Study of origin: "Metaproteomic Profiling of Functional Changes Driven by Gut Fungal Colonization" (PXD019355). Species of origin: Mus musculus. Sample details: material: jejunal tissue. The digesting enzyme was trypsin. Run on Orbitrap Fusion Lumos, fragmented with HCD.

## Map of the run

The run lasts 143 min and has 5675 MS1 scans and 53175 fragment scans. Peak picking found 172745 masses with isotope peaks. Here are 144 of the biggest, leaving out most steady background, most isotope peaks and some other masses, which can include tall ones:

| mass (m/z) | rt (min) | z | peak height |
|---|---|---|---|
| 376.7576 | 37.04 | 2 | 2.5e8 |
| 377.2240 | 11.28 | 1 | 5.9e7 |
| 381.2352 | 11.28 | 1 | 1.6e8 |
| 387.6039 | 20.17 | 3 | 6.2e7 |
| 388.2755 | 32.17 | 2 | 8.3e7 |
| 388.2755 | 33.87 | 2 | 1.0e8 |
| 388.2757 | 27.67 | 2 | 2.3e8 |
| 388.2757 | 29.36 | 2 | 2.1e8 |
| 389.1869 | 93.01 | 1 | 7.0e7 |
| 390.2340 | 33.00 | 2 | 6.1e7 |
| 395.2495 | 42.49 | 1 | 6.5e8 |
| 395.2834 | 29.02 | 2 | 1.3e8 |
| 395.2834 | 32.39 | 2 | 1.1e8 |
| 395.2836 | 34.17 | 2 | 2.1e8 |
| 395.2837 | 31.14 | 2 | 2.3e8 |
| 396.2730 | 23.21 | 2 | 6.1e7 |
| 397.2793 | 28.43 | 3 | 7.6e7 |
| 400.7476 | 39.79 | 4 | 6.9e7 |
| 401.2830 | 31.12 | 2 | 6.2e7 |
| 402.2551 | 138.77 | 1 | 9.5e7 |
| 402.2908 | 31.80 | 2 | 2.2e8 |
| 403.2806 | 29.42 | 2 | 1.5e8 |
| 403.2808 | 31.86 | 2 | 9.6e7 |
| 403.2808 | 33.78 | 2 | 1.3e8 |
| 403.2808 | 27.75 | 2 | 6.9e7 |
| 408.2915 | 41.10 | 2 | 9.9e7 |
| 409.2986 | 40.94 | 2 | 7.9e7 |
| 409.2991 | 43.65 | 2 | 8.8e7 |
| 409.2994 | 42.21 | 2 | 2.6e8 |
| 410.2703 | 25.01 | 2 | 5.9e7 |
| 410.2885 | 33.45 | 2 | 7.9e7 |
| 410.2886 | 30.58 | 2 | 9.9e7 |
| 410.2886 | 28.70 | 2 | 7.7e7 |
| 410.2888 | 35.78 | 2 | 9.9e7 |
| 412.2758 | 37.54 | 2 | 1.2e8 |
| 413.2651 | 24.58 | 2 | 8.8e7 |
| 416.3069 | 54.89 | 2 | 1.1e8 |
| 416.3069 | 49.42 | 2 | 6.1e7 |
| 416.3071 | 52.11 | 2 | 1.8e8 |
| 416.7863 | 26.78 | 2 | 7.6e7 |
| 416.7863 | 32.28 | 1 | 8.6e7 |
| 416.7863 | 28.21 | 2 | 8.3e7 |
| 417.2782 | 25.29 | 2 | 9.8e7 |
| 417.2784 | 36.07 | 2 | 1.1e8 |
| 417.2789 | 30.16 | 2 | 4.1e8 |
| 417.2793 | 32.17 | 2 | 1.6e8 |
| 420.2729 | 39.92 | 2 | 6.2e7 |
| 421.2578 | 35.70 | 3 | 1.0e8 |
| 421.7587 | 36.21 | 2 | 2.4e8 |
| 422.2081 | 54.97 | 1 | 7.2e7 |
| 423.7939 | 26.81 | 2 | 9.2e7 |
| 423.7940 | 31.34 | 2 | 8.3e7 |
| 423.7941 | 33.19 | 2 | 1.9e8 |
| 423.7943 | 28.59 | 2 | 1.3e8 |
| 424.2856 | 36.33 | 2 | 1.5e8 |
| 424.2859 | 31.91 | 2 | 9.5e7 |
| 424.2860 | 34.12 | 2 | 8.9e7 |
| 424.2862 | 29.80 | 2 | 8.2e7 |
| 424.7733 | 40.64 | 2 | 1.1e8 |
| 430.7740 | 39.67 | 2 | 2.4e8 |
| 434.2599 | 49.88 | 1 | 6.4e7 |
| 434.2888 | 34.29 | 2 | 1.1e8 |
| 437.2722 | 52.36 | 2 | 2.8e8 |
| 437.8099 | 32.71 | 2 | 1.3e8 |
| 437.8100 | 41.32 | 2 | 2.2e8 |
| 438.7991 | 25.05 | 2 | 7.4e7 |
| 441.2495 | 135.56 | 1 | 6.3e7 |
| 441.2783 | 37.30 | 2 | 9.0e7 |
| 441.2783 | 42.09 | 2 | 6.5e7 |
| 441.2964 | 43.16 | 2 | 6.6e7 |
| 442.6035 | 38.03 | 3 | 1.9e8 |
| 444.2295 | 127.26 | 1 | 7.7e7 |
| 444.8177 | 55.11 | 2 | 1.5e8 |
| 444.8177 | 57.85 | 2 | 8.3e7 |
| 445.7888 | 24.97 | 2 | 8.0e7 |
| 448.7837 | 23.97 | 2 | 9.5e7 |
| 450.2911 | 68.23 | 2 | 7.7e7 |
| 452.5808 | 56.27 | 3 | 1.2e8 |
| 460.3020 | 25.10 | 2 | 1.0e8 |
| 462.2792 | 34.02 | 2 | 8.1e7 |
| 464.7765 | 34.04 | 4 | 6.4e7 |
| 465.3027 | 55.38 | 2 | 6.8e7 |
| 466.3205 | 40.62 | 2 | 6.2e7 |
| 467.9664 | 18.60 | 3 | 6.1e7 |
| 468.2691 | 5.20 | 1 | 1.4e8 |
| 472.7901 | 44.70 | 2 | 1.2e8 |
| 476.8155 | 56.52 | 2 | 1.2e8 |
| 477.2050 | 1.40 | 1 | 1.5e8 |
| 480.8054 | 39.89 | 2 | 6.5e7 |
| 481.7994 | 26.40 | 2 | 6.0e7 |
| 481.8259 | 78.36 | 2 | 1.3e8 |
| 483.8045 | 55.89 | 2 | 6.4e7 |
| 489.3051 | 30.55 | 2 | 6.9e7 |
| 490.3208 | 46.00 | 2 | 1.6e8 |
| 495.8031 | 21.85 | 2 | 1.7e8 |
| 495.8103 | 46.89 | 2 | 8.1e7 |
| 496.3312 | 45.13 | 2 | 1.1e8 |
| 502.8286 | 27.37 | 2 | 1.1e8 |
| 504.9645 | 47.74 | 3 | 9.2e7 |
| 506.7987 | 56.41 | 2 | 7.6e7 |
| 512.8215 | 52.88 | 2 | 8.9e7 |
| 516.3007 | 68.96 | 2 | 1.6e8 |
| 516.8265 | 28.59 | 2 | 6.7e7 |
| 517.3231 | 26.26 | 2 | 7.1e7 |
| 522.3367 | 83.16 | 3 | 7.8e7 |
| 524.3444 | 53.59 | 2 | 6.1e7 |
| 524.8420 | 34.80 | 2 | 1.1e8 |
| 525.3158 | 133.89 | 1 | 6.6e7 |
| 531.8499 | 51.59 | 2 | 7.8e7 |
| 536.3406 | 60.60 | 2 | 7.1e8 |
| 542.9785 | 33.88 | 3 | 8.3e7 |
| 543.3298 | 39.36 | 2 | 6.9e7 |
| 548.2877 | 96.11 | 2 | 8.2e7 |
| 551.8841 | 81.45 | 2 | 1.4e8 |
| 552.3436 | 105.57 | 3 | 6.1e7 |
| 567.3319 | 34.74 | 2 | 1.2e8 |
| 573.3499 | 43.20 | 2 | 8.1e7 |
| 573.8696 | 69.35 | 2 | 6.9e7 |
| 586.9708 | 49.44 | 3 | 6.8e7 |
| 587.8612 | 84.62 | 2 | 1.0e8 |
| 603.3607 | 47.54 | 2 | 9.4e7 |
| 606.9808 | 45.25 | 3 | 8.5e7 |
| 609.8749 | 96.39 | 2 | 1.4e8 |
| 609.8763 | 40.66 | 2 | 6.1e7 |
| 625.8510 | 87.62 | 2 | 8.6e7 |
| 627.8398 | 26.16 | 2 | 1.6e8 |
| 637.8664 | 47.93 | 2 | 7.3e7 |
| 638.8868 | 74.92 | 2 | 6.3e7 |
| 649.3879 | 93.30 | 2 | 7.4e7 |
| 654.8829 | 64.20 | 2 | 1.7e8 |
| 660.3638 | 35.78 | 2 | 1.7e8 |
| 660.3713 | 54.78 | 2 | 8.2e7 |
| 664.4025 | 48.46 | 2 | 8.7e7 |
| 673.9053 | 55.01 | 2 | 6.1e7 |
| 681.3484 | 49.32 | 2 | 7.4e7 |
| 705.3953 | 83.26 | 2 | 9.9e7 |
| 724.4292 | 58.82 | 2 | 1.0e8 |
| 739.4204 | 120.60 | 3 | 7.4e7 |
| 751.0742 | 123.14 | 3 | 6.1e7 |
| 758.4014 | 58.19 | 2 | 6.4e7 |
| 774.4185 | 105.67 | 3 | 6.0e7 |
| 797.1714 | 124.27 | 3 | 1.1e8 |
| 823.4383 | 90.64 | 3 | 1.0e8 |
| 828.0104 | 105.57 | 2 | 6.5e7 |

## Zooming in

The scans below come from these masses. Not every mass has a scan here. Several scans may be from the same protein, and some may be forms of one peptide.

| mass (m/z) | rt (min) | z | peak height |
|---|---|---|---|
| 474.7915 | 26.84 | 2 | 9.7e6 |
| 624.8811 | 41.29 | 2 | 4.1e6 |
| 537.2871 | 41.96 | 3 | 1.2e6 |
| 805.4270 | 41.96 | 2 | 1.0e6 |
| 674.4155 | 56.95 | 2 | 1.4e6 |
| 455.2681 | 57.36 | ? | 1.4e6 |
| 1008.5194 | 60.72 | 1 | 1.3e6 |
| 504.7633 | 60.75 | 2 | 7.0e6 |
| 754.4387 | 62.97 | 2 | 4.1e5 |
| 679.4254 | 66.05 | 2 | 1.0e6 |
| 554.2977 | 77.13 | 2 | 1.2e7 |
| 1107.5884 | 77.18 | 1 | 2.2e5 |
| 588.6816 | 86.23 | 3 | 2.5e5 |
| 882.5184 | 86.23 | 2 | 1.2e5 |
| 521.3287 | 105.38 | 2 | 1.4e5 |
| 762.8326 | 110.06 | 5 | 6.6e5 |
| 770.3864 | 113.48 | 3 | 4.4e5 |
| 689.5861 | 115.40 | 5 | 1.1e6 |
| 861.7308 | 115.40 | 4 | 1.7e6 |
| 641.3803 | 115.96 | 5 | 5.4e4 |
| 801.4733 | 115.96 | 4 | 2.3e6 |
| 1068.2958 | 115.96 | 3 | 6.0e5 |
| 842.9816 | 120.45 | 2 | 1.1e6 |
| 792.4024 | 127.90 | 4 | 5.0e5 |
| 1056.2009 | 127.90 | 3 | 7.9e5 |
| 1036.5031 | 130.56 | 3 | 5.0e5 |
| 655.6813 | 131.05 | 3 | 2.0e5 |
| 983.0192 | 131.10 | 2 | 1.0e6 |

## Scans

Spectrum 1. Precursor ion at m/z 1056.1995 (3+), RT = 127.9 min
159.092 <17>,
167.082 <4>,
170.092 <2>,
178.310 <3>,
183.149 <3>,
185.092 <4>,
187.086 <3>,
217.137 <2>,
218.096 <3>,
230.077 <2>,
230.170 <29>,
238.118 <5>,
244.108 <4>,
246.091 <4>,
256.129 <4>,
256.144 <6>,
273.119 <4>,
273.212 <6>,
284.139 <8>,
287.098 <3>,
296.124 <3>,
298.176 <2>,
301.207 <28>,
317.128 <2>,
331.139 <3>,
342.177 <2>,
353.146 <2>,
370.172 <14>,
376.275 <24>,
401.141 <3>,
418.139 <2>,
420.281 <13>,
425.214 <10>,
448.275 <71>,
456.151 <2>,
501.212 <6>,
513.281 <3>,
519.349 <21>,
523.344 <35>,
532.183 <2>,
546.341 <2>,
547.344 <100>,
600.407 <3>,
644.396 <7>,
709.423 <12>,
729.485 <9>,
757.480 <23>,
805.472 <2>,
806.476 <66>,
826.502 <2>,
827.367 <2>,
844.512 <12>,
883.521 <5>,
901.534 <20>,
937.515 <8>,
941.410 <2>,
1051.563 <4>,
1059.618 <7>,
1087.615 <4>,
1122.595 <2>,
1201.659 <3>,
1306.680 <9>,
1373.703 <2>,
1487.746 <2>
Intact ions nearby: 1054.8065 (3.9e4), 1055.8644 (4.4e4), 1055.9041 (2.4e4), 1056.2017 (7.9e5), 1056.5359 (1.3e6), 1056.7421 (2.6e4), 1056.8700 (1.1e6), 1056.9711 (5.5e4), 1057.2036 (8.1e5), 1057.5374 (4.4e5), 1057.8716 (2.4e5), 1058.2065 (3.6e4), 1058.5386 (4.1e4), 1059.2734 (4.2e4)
Peaks accounted for:
ion	m/z
imm(W)	159.092
int. PS-H2O	167.082
int. PS	185.092
int. NM-CO	218.096
int. DN	230.077
tag ion	230.170
int. PSA-H2O	238.118
int. GW	244.108
int. NM	246.091
int. PSA	256.129
int. PW-CO	256.144
int. SAN	273.119
a1	273.212
int. PW	284.139
int. NGD	287.098
int. PIS	298.176
b1	301.207
int. ANM	317.128
int. SGW	331.139
int. PSAN	370.172
y1	376.275
int. NGDN	401.141
int. GDNM	418.139
a2	420.281
b2	448.275
int. PSANM	501.212
a3	519.349
y2	523.344
b3	547.344
b4	644.396
y3	709.423
a5	729.485
b5	757.480
y4	806.476
b6-H2O	826.502
b6	844.512
b7-H2O	883.521
b7	901.534
y5	937.515
y6	1051.563
a8	1059.618
b8	1087.615
y7	1122.595
b9	1201.659
y9	1306.680
b11	1373.703
b12	1487.746
Leading candidate: [+229.1629]-AFVPISGWNGDNMLEPSANMPWFK[+229.1629]
Reliability: 0.99
Protein: Elongation factor 1-alpha 1 (Eef1a1, P10126)

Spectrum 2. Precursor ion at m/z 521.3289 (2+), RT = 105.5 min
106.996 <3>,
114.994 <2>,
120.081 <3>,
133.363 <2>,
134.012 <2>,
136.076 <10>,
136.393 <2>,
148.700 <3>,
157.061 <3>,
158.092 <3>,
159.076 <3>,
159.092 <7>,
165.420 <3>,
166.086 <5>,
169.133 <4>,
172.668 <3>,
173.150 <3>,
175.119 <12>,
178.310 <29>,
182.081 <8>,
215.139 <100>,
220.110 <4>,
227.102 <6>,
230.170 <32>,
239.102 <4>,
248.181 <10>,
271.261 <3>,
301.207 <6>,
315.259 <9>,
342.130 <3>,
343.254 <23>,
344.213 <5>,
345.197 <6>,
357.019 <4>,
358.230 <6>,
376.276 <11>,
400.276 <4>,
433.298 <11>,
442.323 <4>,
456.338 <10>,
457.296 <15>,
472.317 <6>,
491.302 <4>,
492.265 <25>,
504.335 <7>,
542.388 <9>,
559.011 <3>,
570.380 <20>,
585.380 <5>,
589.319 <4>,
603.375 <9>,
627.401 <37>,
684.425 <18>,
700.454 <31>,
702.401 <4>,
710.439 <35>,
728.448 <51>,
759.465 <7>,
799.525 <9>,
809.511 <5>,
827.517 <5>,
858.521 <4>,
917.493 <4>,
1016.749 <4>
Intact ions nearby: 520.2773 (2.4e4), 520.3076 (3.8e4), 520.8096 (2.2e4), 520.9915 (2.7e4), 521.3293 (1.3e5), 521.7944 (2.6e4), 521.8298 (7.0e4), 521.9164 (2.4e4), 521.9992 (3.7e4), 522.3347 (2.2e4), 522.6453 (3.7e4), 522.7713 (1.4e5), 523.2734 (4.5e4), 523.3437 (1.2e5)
Peaks accounted for:
ion	m/z
int. GT	159.076
y2	215.139
tag ion	230.170
a1	315.259
b1	343.254
b2	400.276
b3	457.296
a4	542.388
b4	570.380
b5	627.401
a6	700.454
b6-H2O	710.439
b6	728.448
a7	799.525
b7-H2O	809.511
b7	827.517
Leading candidate: [+229.1629]-IGGIGTVPV
Reliability: 0.99
Protein: Elongation factor 1-alpha 1 (Eef1a1, P10126) (or a close relative)

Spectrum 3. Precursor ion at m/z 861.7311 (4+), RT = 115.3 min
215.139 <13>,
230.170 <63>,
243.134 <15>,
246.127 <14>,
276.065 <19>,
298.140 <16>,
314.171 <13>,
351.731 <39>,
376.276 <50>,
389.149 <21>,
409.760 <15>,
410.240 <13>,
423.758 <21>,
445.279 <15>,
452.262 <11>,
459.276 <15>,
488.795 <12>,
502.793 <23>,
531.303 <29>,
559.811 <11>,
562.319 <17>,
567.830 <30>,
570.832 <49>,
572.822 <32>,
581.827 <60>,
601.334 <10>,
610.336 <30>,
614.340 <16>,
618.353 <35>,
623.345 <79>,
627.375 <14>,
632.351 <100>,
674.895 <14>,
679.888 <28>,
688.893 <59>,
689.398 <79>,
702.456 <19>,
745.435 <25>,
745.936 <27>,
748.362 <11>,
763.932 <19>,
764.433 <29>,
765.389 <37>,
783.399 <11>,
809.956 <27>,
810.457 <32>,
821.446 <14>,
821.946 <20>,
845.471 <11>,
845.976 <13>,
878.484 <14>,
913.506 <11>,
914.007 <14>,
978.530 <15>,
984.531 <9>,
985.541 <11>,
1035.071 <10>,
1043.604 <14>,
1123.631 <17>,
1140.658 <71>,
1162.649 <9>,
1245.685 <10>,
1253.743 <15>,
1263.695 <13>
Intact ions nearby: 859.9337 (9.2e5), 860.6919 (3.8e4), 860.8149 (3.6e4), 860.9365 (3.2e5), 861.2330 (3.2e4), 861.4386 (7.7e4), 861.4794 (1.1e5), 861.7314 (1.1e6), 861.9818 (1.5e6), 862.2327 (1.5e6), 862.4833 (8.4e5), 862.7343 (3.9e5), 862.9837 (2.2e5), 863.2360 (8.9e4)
Peaks accounted for:
ion	m/z
int. TL	215.139
tag ion	230.170
int. LE	243.134
int. DC[+57.0215]	276.065
int. LEA	314.171
b2++	351.731
y1	376.276
int. LDC[+57.0215]	389.149
b4++	423.758
int. PPTR	452.262
b5++	459.276
b6++	502.793
b7++	531.303
y8-NH3++	562.319
y8++	570.832
b8-H2O++	572.822
b8++	581.827
b9-H2O++	623.345
y9++	627.375
b9++	632.351
b10-H2O++	679.888
b10++	688.893
y4	689.398
b2	702.456
b11++	745.435
b11++ isotope	745.936
y11++	763.932
y11++ isotope	764.433
b12++	809.956
b12++ isotope	810.457
y12++	821.446
y12++ isotope	821.946
b13++	845.471
b13++ isotope	845.976
y14++	913.506
y14++ isotope	914.007
y7	1043.604
y8-NH3	1123.631
y8	1140.658
b8	1162.649
b9-H2O	1245.685
y9	1253.743
b9	1263.695
Leading candidate: [+229.1629]-K[+229.1629]DGSASGTTLLEALDC[+57.0215]ILPPTRPTDK[+229.1629]
Reliability: 0.99
Protein: Elongation factor 1-alpha 1 (Eef1a1, P10126)

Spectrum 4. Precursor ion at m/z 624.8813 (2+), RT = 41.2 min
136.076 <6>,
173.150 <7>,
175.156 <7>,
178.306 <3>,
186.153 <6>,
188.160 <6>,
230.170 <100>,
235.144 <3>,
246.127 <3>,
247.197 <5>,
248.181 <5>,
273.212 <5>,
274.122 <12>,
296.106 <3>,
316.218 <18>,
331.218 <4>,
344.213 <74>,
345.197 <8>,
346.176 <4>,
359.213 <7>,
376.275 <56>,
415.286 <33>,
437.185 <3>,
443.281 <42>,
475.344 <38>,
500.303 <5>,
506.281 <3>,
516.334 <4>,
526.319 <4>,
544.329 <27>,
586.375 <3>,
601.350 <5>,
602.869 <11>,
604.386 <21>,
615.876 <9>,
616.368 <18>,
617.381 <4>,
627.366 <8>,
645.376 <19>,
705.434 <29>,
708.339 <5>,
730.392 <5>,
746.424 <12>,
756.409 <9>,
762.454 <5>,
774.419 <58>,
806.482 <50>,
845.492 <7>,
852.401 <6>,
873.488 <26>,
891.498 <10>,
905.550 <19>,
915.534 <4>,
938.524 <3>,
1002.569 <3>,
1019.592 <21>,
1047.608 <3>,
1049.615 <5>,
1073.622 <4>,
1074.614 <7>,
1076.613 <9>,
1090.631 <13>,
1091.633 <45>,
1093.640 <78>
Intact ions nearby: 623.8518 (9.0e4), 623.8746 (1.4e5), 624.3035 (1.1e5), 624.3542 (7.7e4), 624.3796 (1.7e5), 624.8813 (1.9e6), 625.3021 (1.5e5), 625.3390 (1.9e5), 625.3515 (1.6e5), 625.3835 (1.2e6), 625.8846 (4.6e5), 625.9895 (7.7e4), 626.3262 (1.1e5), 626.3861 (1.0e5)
Peaks accounted for:
ion	m/z
tag ion	230.170
a1	316.218
b1	344.213
y1	376.275
a2	415.286
b2	443.281
y2	475.344
a3	516.334
b3-H2O	526.319
b3	544.329
y3-H2O	586.375
y3	604.386
precursor-H2O++	615.876
precursor-NH3++	616.368
a4	617.381
b4-H2O	627.366
b4	645.376
y4	705.434
a5	746.424
b5-H2O	756.409
b5	774.419
y5	806.482
a6	845.492
b6	873.488
y6	905.550
Leading candidate: [+229.1629]-NVTTEVK[+229.1629]
Reliability: 0.99
Protein: Elongation factor 1-alpha 1 (Eef1a1, P10126)

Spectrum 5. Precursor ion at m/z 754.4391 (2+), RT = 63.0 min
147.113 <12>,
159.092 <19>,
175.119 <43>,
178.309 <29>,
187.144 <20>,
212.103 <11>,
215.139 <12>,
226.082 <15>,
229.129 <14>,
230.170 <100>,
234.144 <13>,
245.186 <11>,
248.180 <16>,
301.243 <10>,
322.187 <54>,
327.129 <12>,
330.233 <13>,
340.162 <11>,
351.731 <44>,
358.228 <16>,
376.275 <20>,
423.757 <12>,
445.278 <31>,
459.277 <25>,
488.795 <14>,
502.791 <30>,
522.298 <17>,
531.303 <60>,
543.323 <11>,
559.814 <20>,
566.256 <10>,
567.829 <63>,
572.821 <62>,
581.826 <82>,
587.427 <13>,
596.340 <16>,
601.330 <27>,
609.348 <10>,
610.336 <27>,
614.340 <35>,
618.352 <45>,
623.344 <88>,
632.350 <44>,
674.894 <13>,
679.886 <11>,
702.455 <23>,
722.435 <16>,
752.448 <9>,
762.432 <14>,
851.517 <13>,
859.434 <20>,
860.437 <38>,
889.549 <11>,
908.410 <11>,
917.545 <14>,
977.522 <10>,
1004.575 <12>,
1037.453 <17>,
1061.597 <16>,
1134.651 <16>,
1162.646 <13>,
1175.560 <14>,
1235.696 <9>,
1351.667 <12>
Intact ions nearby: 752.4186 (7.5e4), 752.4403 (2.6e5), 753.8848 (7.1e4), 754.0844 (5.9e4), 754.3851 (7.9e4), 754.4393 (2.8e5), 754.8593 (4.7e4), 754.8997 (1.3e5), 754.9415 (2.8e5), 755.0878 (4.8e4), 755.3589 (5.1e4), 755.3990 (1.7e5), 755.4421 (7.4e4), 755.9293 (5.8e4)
Against scan 3, this peptide measures about 1936.03 Da lighter. Shared peaks include scan 3's b2, b5++, b6++, b7++, b8, b8++ and b9++.
Peaks accounted for:
ion	m/z
tag ion	230.170
y2	245.186
b5++	459.277
b6++	502.791
b7-H2O++	522.298
b7++	531.303
b8-H2O++	572.821
b8++	581.826
b1	587.427
b9-H2O++	623.344
b9++	632.350
b10-H2O++	679.886
b2	702.455
a5	889.549
b5	917.545
b6	1004.575
b7	1061.597
a8	1134.651
b8	1162.646
Leading candidate: [+229.1629]-K[+229.1629]DGSASGTTLL
Reliability: 0.99
Protein: Elongation factor 1-alpha 1 (Eef1a1, P10126)

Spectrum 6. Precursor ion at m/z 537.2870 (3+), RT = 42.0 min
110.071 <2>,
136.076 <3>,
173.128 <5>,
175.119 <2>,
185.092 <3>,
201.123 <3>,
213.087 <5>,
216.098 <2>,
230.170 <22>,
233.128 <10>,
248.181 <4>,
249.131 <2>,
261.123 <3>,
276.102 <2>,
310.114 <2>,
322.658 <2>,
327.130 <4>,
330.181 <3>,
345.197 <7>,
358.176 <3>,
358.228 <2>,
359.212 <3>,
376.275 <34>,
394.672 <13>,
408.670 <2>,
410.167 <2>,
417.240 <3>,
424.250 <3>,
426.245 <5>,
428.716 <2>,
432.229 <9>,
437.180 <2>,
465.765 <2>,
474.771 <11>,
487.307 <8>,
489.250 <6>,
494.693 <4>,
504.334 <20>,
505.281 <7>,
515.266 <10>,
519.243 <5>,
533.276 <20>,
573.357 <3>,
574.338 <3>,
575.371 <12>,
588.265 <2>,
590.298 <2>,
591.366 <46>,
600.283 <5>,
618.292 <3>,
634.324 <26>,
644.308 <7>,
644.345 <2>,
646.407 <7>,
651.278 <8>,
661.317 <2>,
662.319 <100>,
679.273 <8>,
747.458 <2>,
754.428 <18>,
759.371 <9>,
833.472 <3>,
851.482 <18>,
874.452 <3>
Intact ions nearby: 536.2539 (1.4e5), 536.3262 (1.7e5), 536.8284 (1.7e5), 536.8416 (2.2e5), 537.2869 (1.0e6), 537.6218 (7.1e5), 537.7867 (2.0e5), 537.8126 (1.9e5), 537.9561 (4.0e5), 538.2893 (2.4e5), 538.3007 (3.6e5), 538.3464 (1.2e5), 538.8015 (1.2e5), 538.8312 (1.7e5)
Peaks accounted for:
ion	m/z
imm(Y)	136.076
int. SQ	216.098
tag ion	230.170
int. PY-CO	233.128
int. PY	261.123
b1	345.197
int. PPY	358.176
y1	376.275
y5-H2O++	417.240
y5++	426.245
b2	432.229
y6-H2O++	465.765
y6++	474.771
y2-NH3	487.307
y2	504.334
a3	505.281
b3-H2O	515.266
b3	533.276
y3-H2O	573.357
y3-NH3	574.338
y3	591.366
a4	634.324
b4-H2O	644.308
b4	662.319
y4	754.428
b5	759.371
y5-H2O	833.472
y5	851.482
Leading candidate: [+229.1629]-DSTEPPYSQK[+229.1629]
Reliability: 0.99
Protein: Elongation factor 1-alpha 1 (Eef1a1, P10126)

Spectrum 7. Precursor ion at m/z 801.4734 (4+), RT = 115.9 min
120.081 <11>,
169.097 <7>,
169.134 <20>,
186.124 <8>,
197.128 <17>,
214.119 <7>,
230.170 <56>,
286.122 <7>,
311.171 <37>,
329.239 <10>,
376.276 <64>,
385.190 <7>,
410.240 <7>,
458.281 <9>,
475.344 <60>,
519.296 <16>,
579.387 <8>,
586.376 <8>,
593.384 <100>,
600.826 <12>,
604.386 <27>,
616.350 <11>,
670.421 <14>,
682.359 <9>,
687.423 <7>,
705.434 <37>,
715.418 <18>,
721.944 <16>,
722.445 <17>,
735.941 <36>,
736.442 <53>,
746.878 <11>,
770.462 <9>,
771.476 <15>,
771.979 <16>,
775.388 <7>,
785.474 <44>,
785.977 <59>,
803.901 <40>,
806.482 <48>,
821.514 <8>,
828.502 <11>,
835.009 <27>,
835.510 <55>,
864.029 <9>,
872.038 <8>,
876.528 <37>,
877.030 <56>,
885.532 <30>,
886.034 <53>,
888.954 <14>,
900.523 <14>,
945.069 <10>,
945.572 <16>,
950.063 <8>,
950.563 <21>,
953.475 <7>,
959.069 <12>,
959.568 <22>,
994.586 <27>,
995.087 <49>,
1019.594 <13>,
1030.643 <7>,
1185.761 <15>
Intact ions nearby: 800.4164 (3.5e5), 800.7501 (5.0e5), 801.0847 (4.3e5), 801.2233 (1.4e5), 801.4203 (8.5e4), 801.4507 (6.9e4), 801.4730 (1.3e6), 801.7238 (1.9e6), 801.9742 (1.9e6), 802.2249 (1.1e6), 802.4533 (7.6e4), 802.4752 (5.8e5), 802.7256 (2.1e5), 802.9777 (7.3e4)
Relative to scan 4, this peptide measures about 1954.12 Da heavier. Shared peaks include that scan's y1, y2, y3, y4 and y5.
Peaks accounted for:
ion	m/z
imm(F)	120.081
int. AP	169.097
int. PV-CO	169.134
int. VN-CO	186.124
int. PV	197.128
int. VN	214.119
tag ion	230.170
int. PGM	286.122
int. PVN	311.171
b1	329.239
y1	376.276
int. PGMV	385.190
int. PVNV	410.240
b2	458.281
y2	475.344
y3-H2O	586.376
b7++	593.384
y3	604.386
b4	616.350
b9++	670.421
y4-H2O	687.423
y4	705.434
b5	715.418
b10++	735.941
b10++ isotope	736.442
b11++	785.474
b11++ isotope	785.977
y5	806.482
b6	828.502
b12++	835.009
b13-H2O++	876.528
b13-H2O++ isotope	877.030
b13++	885.532
b13++ isotope	886.034
b14-H2O++	950.063
b14-NH3++	950.563
b14++	959.069
b14++ isotope	959.568
b15++	994.586
b15++ isotope	995.087
y7	1019.594
b7	1185.761
Leading candidate: [+229.1629]-VETGVLK[+229.1629]PGMVVTFAPVNVTTEVK[+229.1629]
Reliability: 0.99
Protein: Elongation factor 1-alpha 1 (Eef1a1, P10126)

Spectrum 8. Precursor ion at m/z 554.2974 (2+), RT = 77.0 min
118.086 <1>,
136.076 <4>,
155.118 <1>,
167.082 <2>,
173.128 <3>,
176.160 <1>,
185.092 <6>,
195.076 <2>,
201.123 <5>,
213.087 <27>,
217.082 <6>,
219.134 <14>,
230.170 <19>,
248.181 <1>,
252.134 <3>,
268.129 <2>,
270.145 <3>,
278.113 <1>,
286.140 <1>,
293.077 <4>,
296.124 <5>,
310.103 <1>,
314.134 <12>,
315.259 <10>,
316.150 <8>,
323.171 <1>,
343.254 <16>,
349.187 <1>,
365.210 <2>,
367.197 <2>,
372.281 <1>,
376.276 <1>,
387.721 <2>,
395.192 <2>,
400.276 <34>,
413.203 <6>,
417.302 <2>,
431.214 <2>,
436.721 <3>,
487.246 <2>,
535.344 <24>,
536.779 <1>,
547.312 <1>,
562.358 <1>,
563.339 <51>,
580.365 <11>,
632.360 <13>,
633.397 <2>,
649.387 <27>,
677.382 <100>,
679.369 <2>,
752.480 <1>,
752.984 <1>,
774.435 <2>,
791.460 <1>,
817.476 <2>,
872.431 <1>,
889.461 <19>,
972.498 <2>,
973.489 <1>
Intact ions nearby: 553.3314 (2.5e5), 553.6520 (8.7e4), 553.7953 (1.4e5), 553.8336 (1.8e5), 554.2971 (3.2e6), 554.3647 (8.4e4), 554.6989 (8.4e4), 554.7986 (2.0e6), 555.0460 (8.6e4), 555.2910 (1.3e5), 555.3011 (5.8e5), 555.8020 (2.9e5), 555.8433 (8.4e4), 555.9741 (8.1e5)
Peaks accounted for:
ion	m/z
y1	118.086
imm(Y)	136.076
int. PD-CO	185.092
y2-H2O	201.123
int. PD	213.087
int. DT	217.082
y2	219.134
tag ion	230.170
int. YN	278.113
int. PDT-H2O	296.124
int. PDT	314.134
a1	315.259
y3-H2O	316.150
b1	343.254
a2	372.281
b2	400.276
y4-H2O	413.203
y4	431.214
a3	535.344
b3	563.339
a4	649.387
b4	677.382
b5	774.435
b6-NH3	872.431
b6	889.461
b7-H2O	972.498
b7-NH3	973.489
Leading candidate: [+229.1629]-IGYNPDTV
Reliability: 0.99
Protein: Elongation factor 1-alpha 1 (Eef1a1, P10126)

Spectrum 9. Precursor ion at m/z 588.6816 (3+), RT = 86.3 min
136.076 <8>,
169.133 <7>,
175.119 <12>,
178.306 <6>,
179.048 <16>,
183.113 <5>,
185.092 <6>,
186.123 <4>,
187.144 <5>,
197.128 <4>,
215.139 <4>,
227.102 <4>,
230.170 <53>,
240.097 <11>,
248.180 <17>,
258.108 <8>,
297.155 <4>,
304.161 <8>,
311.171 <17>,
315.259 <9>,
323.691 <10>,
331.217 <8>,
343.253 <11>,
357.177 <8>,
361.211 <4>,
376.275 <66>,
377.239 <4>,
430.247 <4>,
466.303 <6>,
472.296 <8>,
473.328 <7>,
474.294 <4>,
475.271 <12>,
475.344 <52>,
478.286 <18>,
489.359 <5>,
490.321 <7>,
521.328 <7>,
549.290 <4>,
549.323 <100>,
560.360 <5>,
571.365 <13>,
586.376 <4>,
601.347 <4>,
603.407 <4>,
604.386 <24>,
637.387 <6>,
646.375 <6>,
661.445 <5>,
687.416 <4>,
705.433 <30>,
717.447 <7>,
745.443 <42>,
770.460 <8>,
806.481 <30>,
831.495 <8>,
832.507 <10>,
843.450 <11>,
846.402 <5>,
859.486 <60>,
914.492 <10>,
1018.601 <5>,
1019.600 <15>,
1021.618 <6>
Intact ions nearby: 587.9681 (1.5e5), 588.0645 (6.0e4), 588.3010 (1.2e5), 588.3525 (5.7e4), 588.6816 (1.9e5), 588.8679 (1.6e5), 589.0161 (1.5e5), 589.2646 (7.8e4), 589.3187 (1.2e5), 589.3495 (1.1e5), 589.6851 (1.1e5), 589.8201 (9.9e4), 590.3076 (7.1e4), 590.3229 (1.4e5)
Compared with scan 4, the neutral mass is about 515.27 Da heavier. Recurring here: scan 4's y1, y2, y3, y4 and y5. Shifted by that mass: scan 4's b1 to 859.486 (b6 here).
Peaks accounted for:
ion	m/z
int. PV-CO	169.133
int. PV	197.128
tag ion	230.170
int. PVN	311.171
b1	331.217
y1	376.275
y2	475.344
b2	478.286
a3	521.328
b3	549.323
y3-H2O	586.376
y3	604.386
b4	646.375
y4-H2O	687.416
y4	705.433
a5	717.447
b5	745.443
y5	806.481
a6	831.495
b6	859.486
y7	1019.600
Leading candidate: [+229.1629]-TFAPVNVTTEVK[+229.1629]
Reliability: 0.99
Protein: Elongation factor 1-alpha 1 (Eef1a1, P10126)

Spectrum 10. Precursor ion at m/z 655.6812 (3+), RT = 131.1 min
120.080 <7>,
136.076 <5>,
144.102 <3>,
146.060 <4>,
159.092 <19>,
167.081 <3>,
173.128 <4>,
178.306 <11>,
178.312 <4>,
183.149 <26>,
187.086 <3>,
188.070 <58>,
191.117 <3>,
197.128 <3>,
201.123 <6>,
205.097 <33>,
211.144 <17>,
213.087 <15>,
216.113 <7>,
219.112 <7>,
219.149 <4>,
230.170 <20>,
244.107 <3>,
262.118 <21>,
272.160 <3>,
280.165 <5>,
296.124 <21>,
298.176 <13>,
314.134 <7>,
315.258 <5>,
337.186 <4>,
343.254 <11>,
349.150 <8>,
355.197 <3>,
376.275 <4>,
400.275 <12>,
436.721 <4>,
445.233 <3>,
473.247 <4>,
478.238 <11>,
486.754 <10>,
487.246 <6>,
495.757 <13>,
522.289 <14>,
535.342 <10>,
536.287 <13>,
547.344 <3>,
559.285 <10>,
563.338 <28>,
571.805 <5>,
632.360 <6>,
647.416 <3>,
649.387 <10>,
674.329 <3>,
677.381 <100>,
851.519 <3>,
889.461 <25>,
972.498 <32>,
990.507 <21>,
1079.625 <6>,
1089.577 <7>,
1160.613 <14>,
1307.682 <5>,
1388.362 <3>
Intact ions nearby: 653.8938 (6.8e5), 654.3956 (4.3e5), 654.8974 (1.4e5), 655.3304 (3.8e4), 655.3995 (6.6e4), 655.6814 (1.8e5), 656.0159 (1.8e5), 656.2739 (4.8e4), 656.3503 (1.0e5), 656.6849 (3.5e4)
Relative to scan 8, the neutral mass is about 857.44 Da heavier. Shared peaks include that scan's b1, b2, b3, b4 and b6.
Peaks accounted for:
ion	m/z
imm(F)	120.080
imm(Y)	136.076
imm(W)	159.092
int. TV-CO	173.128
int. PI-CO	183.149
y1-H2O	187.086
int. AF-CO	191.117
int. VP	197.128
int. TV	201.123
y1	205.097
int. PI	211.144
int. PD	213.087
int. AF	219.112
tag ion	230.170
y2-H2O	244.107
y2	262.118
int. TVA	272.160
int. PIS-H2O	280.165
int. PDT-H2O	296.124
int. PIS	298.176
int. PDT	314.134
a1	315.258
b1	343.254
y3	349.150
int. PISG	355.197
b2	400.275
a3	535.342
y5	559.285
b3	563.338
a4	649.387
b4	677.381
b6	889.461
b7-H2O	972.498
b7	990.507
b8	1089.577
b9	1160.613
b10	1307.682
Leading candidate: [+229.1629]-IGYNPDTVAFVPISGW
Reliability: 0.99
Protein: Elongation factor 1-alpha 1 (Eef1a1, P10126)

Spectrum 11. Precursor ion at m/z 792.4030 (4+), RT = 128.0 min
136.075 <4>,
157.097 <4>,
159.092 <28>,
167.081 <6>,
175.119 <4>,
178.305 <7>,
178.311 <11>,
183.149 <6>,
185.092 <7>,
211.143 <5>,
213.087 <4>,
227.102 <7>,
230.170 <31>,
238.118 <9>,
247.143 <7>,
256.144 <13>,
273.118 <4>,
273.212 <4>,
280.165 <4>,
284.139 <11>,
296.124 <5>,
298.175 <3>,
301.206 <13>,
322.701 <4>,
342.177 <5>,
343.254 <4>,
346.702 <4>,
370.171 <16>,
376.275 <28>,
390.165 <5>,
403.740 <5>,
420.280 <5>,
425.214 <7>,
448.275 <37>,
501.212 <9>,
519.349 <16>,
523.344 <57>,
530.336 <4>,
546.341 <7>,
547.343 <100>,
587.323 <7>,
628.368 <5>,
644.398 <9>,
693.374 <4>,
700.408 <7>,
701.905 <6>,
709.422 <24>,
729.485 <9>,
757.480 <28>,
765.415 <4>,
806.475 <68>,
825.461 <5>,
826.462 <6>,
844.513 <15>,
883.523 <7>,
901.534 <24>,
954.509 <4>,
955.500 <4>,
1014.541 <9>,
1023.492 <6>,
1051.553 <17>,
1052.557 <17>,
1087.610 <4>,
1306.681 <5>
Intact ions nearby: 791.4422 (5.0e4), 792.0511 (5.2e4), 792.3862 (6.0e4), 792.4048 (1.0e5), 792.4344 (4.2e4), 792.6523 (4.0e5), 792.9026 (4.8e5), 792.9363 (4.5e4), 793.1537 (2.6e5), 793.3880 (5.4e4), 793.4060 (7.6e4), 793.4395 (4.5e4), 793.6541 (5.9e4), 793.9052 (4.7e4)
Same neutral mass as scan 1, in a different charge state and at about the same time. Shared peaks include that scan's b7, b8, y1, y2, y3, y4, y6 and y9.
Peaks accounted for:
ion	m/z
int. PS-CO	157.097
imm(W)	159.092
int. PS-H2O	167.081
int. PI-CO	183.149
int. PS	185.092
int. PI	211.143
int. EP	227.102
tag ion	230.170
int. FV	247.143
int. PW-CO	256.144
int. SAN	273.118
a1	273.212
int. PIS-H2O	280.165
int. PW	284.139
int. PIS	298.175
b1	301.206
y3-NH3++	346.702
int. PSAN	370.171
y1	376.275
y4++	403.740
a2	420.280
b2	448.275
int. PSANM	501.212
a3	519.349
y2	523.344
b3	547.343
b4	644.398
y3	709.422
a5	729.485
b5	757.480
y4	806.475
b6	844.513
b7-H2O	883.523
b7	901.534
y6	1051.553
y6 isotope	1052.557
b8	1087.610
y9	1306.681
Leading candidate: [+229.1629]-AFVPISGWNGDNMLEPSANMPWFK[+229.1629]
Reliability: 0.99
Protein: Elongation factor 1-alpha 1 (Eef1a1, P10126)

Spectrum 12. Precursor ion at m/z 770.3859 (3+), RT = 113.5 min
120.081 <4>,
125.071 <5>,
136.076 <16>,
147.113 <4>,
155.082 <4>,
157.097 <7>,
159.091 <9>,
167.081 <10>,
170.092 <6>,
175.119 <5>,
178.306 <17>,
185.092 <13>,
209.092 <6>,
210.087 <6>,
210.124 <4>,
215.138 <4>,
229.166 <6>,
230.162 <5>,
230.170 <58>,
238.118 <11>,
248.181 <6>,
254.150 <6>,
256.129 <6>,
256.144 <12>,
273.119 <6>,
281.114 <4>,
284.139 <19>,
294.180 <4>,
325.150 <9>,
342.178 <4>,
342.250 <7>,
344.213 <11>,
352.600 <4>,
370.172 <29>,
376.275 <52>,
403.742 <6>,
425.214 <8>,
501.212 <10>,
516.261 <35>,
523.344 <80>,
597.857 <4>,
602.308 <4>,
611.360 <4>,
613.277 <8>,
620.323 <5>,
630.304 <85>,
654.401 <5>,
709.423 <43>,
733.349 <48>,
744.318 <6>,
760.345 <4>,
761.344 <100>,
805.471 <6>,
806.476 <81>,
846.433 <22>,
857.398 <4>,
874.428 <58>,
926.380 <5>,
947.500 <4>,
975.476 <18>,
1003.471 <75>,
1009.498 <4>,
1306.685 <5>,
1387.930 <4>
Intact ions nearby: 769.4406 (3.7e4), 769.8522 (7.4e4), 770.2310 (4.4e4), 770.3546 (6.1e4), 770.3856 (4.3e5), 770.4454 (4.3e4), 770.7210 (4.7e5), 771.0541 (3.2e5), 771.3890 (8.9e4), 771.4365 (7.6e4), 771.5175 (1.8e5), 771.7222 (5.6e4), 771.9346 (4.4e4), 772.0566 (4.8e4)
Relative to scan 1, the neutral mass is about 857.44 Da lighter. Shared peaks include scan 1's y1, y2, y3, y4 and y9. Shifted by that mass: that scan's b9 to 344.213 (b1 here), b11 to 516.261 (b3 here), b12 to 630.304 (b4 here).
Peaks accounted for:
ion	m/z
imm(F)	120.081
int. PS-CO	157.097
imm(W)	159.091
int. PS-H2O	167.081
int. PS	185.092
tag ion	230.170
int. PSA-H2O	238.118
int. PSA	256.129
int. PW-CO	256.144
int. SAN	273.119
int. PW	284.139
b1	344.213
int. PSAN	370.172
y1	376.275
y4++	403.742
int. PSANM	501.212
b3	516.261
y2	523.344
a4	602.308
b4-NH3	613.277
b4	630.304
y3	709.423
a5	733.349
b5-NH3	744.318
b5	761.344
y4	806.476
a6	846.433
b6-NH3	857.398
b6	874.428
a7	975.476
b7	1003.471
y9	1306.685
Leading candidate: [+229.1629]-NGDNMLEPSANMPWFK[+229.1629]
Reliability: 0.99
Protein: Elongation factor 1-alpha 1 (Eef1a1, P10126)

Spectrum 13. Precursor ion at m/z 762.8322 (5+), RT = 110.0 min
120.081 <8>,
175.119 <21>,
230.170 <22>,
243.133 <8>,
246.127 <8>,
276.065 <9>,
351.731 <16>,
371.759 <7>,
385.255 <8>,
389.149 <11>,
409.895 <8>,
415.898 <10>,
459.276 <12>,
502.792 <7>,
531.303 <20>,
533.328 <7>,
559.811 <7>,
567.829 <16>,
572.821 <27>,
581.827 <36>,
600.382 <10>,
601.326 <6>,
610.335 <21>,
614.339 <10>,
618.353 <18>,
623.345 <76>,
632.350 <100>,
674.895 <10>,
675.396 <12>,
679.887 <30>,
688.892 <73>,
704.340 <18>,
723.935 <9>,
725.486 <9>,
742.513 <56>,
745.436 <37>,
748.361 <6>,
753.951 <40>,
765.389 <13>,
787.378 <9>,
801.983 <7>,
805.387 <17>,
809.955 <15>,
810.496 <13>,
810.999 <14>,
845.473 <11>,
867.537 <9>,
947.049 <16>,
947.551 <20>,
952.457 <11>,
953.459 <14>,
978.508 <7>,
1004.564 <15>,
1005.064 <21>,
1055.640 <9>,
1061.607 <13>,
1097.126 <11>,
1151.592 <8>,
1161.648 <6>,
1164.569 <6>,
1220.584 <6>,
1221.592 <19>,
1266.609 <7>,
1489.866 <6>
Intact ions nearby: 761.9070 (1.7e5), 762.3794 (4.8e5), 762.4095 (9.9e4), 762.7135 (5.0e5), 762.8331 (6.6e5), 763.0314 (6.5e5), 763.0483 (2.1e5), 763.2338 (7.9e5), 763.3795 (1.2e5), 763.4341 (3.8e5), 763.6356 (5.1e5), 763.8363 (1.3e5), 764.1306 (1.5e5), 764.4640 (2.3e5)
Relative to scan 3, the neutral mass is about 366.23 Da heavier. Recurring here: that scan's b6++, b7++, b8++, b9++, b10++, b11++, b12++ and b13++. Moved by the same mass, divided by the ion's charge: that scan's y1 to 742.513 (y4 here), y4 to 1055.640 (y7 here), y8++ to 753.951 (y11++ here), y9++ to 810.496 (y12++ here), y11++ to 947.049 (y14++ here).
Peaks accounted for:
ion	m/z
y1	175.119
tag ion	230.170
int. LE	243.133
int. DC[+57.0215]	276.065
b2++	351.731
y4++	371.759
y3	385.255
int. LDC[+57.0215]	389.149
b5++	459.276
b6++	502.792
b7++	531.303
b8-H2O++	572.821
b8++	581.827
b9-H2O++	623.345
b9++	632.350
b10-H2O++	679.887
b10++	688.892
y4-NH3	725.486
y4	742.513
b11++	745.436
y11++	753.951
y12-NH3++	801.983
b12++	809.955
y12++	810.496
y12++ isotope	810.999
b13++	845.473
y14++	947.049
y14++ isotope	947.551
y7	1055.640
b7	1061.607
b11	1489.866
Leading candidate: [+229.1629]-K[+229.1629]DGSASGTTLLEALDC[+57.0215]ILPPTRPTDK[+229.1629]PLR
Reliability: 0.99
Protein: Elongation factor 1-alpha 1 (Eef1a1, P10126)
Looks chimeric with: [+229.1629]-STNGDTFLGGEDFDQALLR (3+, m/z 762.38): y5 600.382, b5 704.340, b6 805.387, b7 952.457, y11 1220.584

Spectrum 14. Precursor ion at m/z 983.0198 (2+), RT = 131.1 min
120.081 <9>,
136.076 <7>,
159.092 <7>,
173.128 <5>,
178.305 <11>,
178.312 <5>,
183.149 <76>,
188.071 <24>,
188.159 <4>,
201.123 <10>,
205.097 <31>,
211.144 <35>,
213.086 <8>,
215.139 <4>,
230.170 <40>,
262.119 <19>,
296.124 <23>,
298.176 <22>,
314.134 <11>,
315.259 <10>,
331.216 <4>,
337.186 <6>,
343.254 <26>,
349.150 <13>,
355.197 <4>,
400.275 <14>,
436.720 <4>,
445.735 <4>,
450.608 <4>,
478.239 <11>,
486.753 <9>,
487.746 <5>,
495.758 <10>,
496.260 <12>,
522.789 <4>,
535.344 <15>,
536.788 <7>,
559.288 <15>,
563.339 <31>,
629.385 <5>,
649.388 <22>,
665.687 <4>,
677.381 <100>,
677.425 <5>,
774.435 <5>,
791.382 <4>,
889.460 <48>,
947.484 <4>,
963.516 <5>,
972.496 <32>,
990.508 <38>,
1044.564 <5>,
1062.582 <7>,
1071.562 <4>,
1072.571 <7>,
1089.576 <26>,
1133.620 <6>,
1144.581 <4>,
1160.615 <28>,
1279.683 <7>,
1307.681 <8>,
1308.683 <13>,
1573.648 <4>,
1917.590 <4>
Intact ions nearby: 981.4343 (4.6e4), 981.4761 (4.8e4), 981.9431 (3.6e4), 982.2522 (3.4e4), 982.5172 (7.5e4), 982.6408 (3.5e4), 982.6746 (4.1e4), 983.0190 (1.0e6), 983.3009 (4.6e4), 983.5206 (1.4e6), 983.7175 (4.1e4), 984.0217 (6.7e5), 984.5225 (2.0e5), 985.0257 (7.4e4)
Same neutral mass as scan 10, at another charge and at about the same time. Recurring here: that scan's b7, b8, b9, b10, y1, y2, y3 and y5.
Peaks accounted for:
ion	m/z
imm(F)	120.081
imm(Y)	136.076
imm(W)	159.092
int. TV-CO	173.128
int. PI-CO	183.149
int. TV	201.123
y1	205.097
int. PI	211.144
int. PD	213.086
tag ion	230.170
y2	262.119
int. PDT-H2O	296.124
int. PIS	298.176
int. PDT	314.134
a1	315.259
b1	343.254
y3	349.150
int. PISG	355.197
b2	400.275
a3	535.344
y5	559.288
b3	563.339
a4	649.388
b4	677.381
b5	774.435
b6	889.460
b7-H2O	972.496
b7	990.508
b8-H2O	1071.562
b8	1089.576
b9	1160.615
a10	1279.683
b10	1307.681
b10 isotope	1308.683
Leading candidate: [+229.1629]-IGYNPDTVAFVPISGW
Reliability: 0.99
Protein: Elongation factor 1-alpha 1 (Eef1a1, P10126)

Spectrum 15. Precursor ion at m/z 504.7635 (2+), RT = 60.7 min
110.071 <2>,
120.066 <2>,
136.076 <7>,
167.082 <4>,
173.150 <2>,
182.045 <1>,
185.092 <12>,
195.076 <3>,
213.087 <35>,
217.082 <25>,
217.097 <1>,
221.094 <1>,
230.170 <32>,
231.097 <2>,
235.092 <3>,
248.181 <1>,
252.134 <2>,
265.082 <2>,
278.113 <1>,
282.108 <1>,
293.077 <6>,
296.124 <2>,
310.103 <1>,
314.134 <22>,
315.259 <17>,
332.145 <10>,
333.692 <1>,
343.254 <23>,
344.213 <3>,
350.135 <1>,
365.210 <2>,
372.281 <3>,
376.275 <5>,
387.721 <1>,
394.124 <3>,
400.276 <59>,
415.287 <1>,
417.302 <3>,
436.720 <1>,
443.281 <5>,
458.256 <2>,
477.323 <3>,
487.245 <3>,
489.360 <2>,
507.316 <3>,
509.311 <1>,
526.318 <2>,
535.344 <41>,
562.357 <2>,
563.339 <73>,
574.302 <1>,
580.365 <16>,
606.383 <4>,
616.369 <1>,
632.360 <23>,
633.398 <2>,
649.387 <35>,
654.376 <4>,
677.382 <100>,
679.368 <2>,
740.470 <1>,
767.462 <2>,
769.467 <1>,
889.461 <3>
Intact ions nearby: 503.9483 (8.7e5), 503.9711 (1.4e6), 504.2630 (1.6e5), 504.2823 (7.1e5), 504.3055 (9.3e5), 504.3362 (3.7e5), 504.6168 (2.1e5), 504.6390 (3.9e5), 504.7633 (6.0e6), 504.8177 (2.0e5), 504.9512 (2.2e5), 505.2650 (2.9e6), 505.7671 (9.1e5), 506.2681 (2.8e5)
Relative to scan 8, this peptide measures about 99.07 Da lighter. Shared peaks include that scan's b1, b2, b3, b4 and b6. Shifted by that mass: scan 8's y2 to 120.066 (y1 here), y4 to 332.145 (y3 here).
Peaks accounted for:
ion	m/z
y1	120.066
imm(Y)	136.076
int. PD-CO	185.092
int. PD	213.087
y2-H2O	217.082
tag ion	230.170
y2	235.092
int. YN	278.113
y3-H2O	314.134
a1	315.259
y3	332.145
b1	343.254
a2	372.281
b2	400.276
a3	535.344
b3	563.339
a4	649.387
b4	677.382
b6	889.461
Leading candidate: [+229.1629]-IGYNPDT
Reliability: 0.98
Protein: Elongation factor 1-alpha 1 (Eef1a1, P10126)

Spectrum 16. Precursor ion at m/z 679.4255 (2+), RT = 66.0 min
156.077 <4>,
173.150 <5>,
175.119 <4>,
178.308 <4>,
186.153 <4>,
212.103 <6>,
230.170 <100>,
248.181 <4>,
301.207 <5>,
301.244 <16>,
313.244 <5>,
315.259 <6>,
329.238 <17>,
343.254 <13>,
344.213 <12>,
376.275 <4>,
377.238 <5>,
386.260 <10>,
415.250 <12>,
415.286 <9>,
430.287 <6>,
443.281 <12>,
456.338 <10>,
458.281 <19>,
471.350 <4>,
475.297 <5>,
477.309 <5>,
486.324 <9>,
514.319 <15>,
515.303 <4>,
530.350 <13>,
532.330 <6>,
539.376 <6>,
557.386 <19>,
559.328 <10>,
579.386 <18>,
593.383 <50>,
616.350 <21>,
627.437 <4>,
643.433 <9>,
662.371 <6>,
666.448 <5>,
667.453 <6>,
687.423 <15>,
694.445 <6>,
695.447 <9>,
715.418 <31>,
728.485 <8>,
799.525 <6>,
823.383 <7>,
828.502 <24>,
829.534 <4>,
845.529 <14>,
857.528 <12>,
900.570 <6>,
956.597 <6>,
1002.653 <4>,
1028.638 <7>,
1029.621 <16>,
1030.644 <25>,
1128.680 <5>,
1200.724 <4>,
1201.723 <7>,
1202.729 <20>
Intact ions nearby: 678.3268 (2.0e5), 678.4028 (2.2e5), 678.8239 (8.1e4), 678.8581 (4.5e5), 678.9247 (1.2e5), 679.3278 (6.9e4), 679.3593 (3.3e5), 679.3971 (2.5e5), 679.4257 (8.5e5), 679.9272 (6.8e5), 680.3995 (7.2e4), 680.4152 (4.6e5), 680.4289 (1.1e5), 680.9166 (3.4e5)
Against scan 7, this peptide measures about 1845.03 Da lighter. Shared peaks include that scan's b1, b2, b4, b5, b6 and b7++.
Peaks accounted for:
ion	m/z
tag ion	230.170
a1	301.244
b1	329.238
a2	430.287
b2	458.281
y3	530.350
b3	559.328
b7++	593.383
b4	616.350
int. GVLK[+229.1629]	627.437
y4	643.433
a5	687.423
b5	715.418
y6	799.525
b6	828.502
y7	900.570
y8	1029.621
Leading candidate: [+229.1629]-VETGVLK[+229.1629]PG
Reliability: 0.99
Protein: Elongation factor 1-alpha 1 (Eef1a1, P10126)

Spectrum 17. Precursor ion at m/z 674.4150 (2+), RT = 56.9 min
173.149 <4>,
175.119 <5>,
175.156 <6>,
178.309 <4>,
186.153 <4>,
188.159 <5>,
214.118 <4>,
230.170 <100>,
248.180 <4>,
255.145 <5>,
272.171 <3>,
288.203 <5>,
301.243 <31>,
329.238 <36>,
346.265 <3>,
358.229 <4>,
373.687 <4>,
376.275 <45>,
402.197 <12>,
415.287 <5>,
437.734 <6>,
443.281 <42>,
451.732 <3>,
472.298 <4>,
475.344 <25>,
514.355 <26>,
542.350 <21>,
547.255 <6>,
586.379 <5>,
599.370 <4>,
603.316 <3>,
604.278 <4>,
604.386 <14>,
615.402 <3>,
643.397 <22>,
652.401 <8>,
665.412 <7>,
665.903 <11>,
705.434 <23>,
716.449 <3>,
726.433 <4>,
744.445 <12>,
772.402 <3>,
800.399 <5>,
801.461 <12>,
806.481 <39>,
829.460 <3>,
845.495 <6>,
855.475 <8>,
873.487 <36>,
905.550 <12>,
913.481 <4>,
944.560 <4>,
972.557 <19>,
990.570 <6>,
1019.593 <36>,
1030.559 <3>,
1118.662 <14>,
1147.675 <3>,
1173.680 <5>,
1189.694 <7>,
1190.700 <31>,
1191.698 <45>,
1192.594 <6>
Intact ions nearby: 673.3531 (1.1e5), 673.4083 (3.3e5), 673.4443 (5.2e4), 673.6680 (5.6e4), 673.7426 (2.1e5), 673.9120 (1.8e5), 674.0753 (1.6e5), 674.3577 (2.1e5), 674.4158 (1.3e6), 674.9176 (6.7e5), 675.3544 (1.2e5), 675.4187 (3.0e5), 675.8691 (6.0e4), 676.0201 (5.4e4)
Compared with scan 4, this peptide measures about 99.07 Da heavier. The peaks in common include that scan's y1, y2, y3, y4, y5 and y6. Moved by the same mass: that scan's b1 to 443.281 (b2 here), b2 to 542.350 (b3 here), b3 to 643.397 (b4 here), b4 to 744.445 (b5 here), b5 to 873.487 (b6 here).
Peaks accounted for:
ion	m/z
int. NV	214.118
tag ion	230.170
a1	301.243
b1	329.238
y1	376.275
a2	415.287
b2	443.281
y2	475.344
a3	514.355
b3	542.350
y3-H2O	586.379
y3	604.386
a4	615.402
b4	643.397
precursor-H2O++	665.412
precursor-NH3++	665.903
y4	705.434
a5	716.449
b5-H2O	726.433
b5	744.445
y5	806.481
a6	845.495
b6-H2O	855.475
b6	873.487
y6	905.550
a7	944.560
b7	972.557
y7	1019.593
Leading candidate: [+229.1629]-VNVTTEVK[+229.1629]
Reliability: 0.99
Protein: Elongation factor 1-alpha 1 (Eef1a1, P10126)

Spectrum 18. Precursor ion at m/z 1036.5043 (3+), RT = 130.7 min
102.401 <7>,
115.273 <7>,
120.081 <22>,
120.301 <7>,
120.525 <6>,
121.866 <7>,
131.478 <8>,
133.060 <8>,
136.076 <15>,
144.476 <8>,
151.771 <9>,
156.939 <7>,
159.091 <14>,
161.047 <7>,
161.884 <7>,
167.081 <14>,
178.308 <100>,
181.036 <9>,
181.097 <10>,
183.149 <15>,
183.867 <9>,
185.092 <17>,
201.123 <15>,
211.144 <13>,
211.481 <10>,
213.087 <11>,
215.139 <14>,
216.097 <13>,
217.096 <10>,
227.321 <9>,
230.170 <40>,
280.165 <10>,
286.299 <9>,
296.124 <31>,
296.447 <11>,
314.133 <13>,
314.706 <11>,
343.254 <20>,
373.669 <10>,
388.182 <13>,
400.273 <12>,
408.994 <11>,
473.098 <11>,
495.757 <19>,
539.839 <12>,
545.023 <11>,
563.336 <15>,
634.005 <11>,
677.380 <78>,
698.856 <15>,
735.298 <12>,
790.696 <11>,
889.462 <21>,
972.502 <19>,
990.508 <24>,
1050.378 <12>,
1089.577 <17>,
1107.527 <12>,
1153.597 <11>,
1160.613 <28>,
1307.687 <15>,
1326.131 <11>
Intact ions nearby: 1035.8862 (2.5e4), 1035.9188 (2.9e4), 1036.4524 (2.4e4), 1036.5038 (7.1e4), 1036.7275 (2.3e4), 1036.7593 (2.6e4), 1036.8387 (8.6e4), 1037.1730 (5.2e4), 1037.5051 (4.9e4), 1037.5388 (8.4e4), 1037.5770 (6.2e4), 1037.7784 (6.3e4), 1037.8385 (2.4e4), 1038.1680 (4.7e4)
Against scan 14, this peptide measures about 1142.47 Da heavier. Recurring here: that scan's b2, b3, b4, b6, b7, b8, b9 and b10.
Peaks accounted for:
ion	m/z
imm(F)	120.081
y1	133.060
imm(Y)	136.076
imm(W)	159.091
tag ion	230.170
int. PDT-H2O	296.124
int. PDT	314.133
b1	343.254
y4	388.182
b2	400.273
b3	563.336
b4	677.380
b6	889.462
b7-H2O	972.502
b7	990.508
b8	1089.577
b9	1160.613
b10	1307.687
Leading candidate: [+229.1629]-IGYNPDTVAFVPISGWNGDNMLEPSAN
Reliability: 0.90
Protein: Elongation factor 1-alpha 1 (Eef1a1, P10126)

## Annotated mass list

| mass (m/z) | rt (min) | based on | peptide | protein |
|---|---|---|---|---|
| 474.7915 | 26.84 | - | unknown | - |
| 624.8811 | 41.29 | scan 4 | [+229.1629]-NVTTEVK[+229.1629] | Eef1a1 |
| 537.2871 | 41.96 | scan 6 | [+229.1629]-DSTEPPYSQK[+229.1629] | Eef1a1 |
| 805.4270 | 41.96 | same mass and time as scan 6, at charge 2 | [+229.1629]-DSTEPPYSQK[+229.1629] | Eef1a1 |
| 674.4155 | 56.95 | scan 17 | [+229.1629]-VNVTTEVK[+229.1629] | Eef1a1 |
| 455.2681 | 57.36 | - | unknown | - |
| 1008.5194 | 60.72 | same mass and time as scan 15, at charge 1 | [+229.1629]-IGYNPDT | Eef1a1 |
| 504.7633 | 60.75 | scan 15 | [+229.1629]-IGYNPDT | Eef1a1 |
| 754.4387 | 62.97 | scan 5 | [+229.1629]-K[+229.1629]DGSASGTTLL | Eef1a1 |
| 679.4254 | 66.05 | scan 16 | [+229.1629]-VETGVLK[+229.1629]PG | Eef1a1 |
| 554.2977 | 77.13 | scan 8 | [+229.1629]-IGYNPDTV | Eef1a1 |
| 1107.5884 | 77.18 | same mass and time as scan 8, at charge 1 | [+229.1629]-IGYNPDTV | Eef1a1 |
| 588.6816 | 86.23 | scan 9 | [+229.1629]-TFAPVNVTTEVK[+229.1629] | Eef1a1 |
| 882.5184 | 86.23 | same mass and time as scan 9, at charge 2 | [+229.1629]-TFAPVNVTTEVK[+229.1629] | Eef1a1 |
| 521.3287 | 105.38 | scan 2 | [+229.1629]-IGGIGTVPV | Eef1a1 (or a close relative) |
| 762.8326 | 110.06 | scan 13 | [+229.1629]-K[+229.1629]DGSASGTTLLEALDC[+57.0215]ILPPTRPTDK[+229.1629]PLR | Eef1a1 |
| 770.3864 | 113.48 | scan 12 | [+229.1629]-NGDNMLEPSANMPWFK[+229.1629] | Eef1a1 |
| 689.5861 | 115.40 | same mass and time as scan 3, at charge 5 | [+229.1629]-K[+229.1629]DGSASGTTLLEALDC[+57.0215]ILPPTRPTDK[+229.1629] | Eef1a1 |
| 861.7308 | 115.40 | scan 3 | [+229.1629]-K[+229.1629]DGSASGTTLLEALDC[+57.0215]ILPPTRPTDK[+229.1629] | Eef1a1 |
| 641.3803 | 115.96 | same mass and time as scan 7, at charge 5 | [+229.1629]-VETGVLK[+229.1629]PGMVVTFAPVNVTTEVK[+229.1629] | Eef1a1 |
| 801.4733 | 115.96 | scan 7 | [+229.1629]-VETGVLK[+229.1629]PGMVVTFAPVNVTTEVK[+229.1629] | Eef1a1 |
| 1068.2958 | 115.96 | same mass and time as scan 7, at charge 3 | [+229.1629]-VETGVLK[+229.1629]PGMVVTFAPVNVTTEVK[+229.1629] | Eef1a1 |
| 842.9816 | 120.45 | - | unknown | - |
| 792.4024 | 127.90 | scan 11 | [+229.1629]-AFVPISGWNGDNMLEPSANMPWFK[+229.1629] | Eef1a1 |
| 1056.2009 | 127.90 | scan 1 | [+229.1629]-AFVPISGWNGDNMLEPSANMPWFK[+229.1629] | Eef1a1 |
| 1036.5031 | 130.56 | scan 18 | [+229.1629]-IGYNPDTVAFVPISGWNGDNMLEPSAN | Eef1a1 |
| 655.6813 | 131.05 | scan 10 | [+229.1629]-IGYNPDTVAFVPISGW | Eef1a1 |
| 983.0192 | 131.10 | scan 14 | [+229.1629]-IGYNPDTVAFVPISGW | Eef1a1 |

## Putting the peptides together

- Scans 1, 2, 3, 4, 5, 6, 7, 8, 9, 10, 11, 12, 13, 14, 15, 16, 17 and 18: 16 peptides of Elongation factor 1-alpha 1 (Eef1a1, P10126). These scans cover residues 156-165, 181-212, 219-247, 256-264 and 267-290 of its 462 residues. 1 of the peptides could also come from a close relative.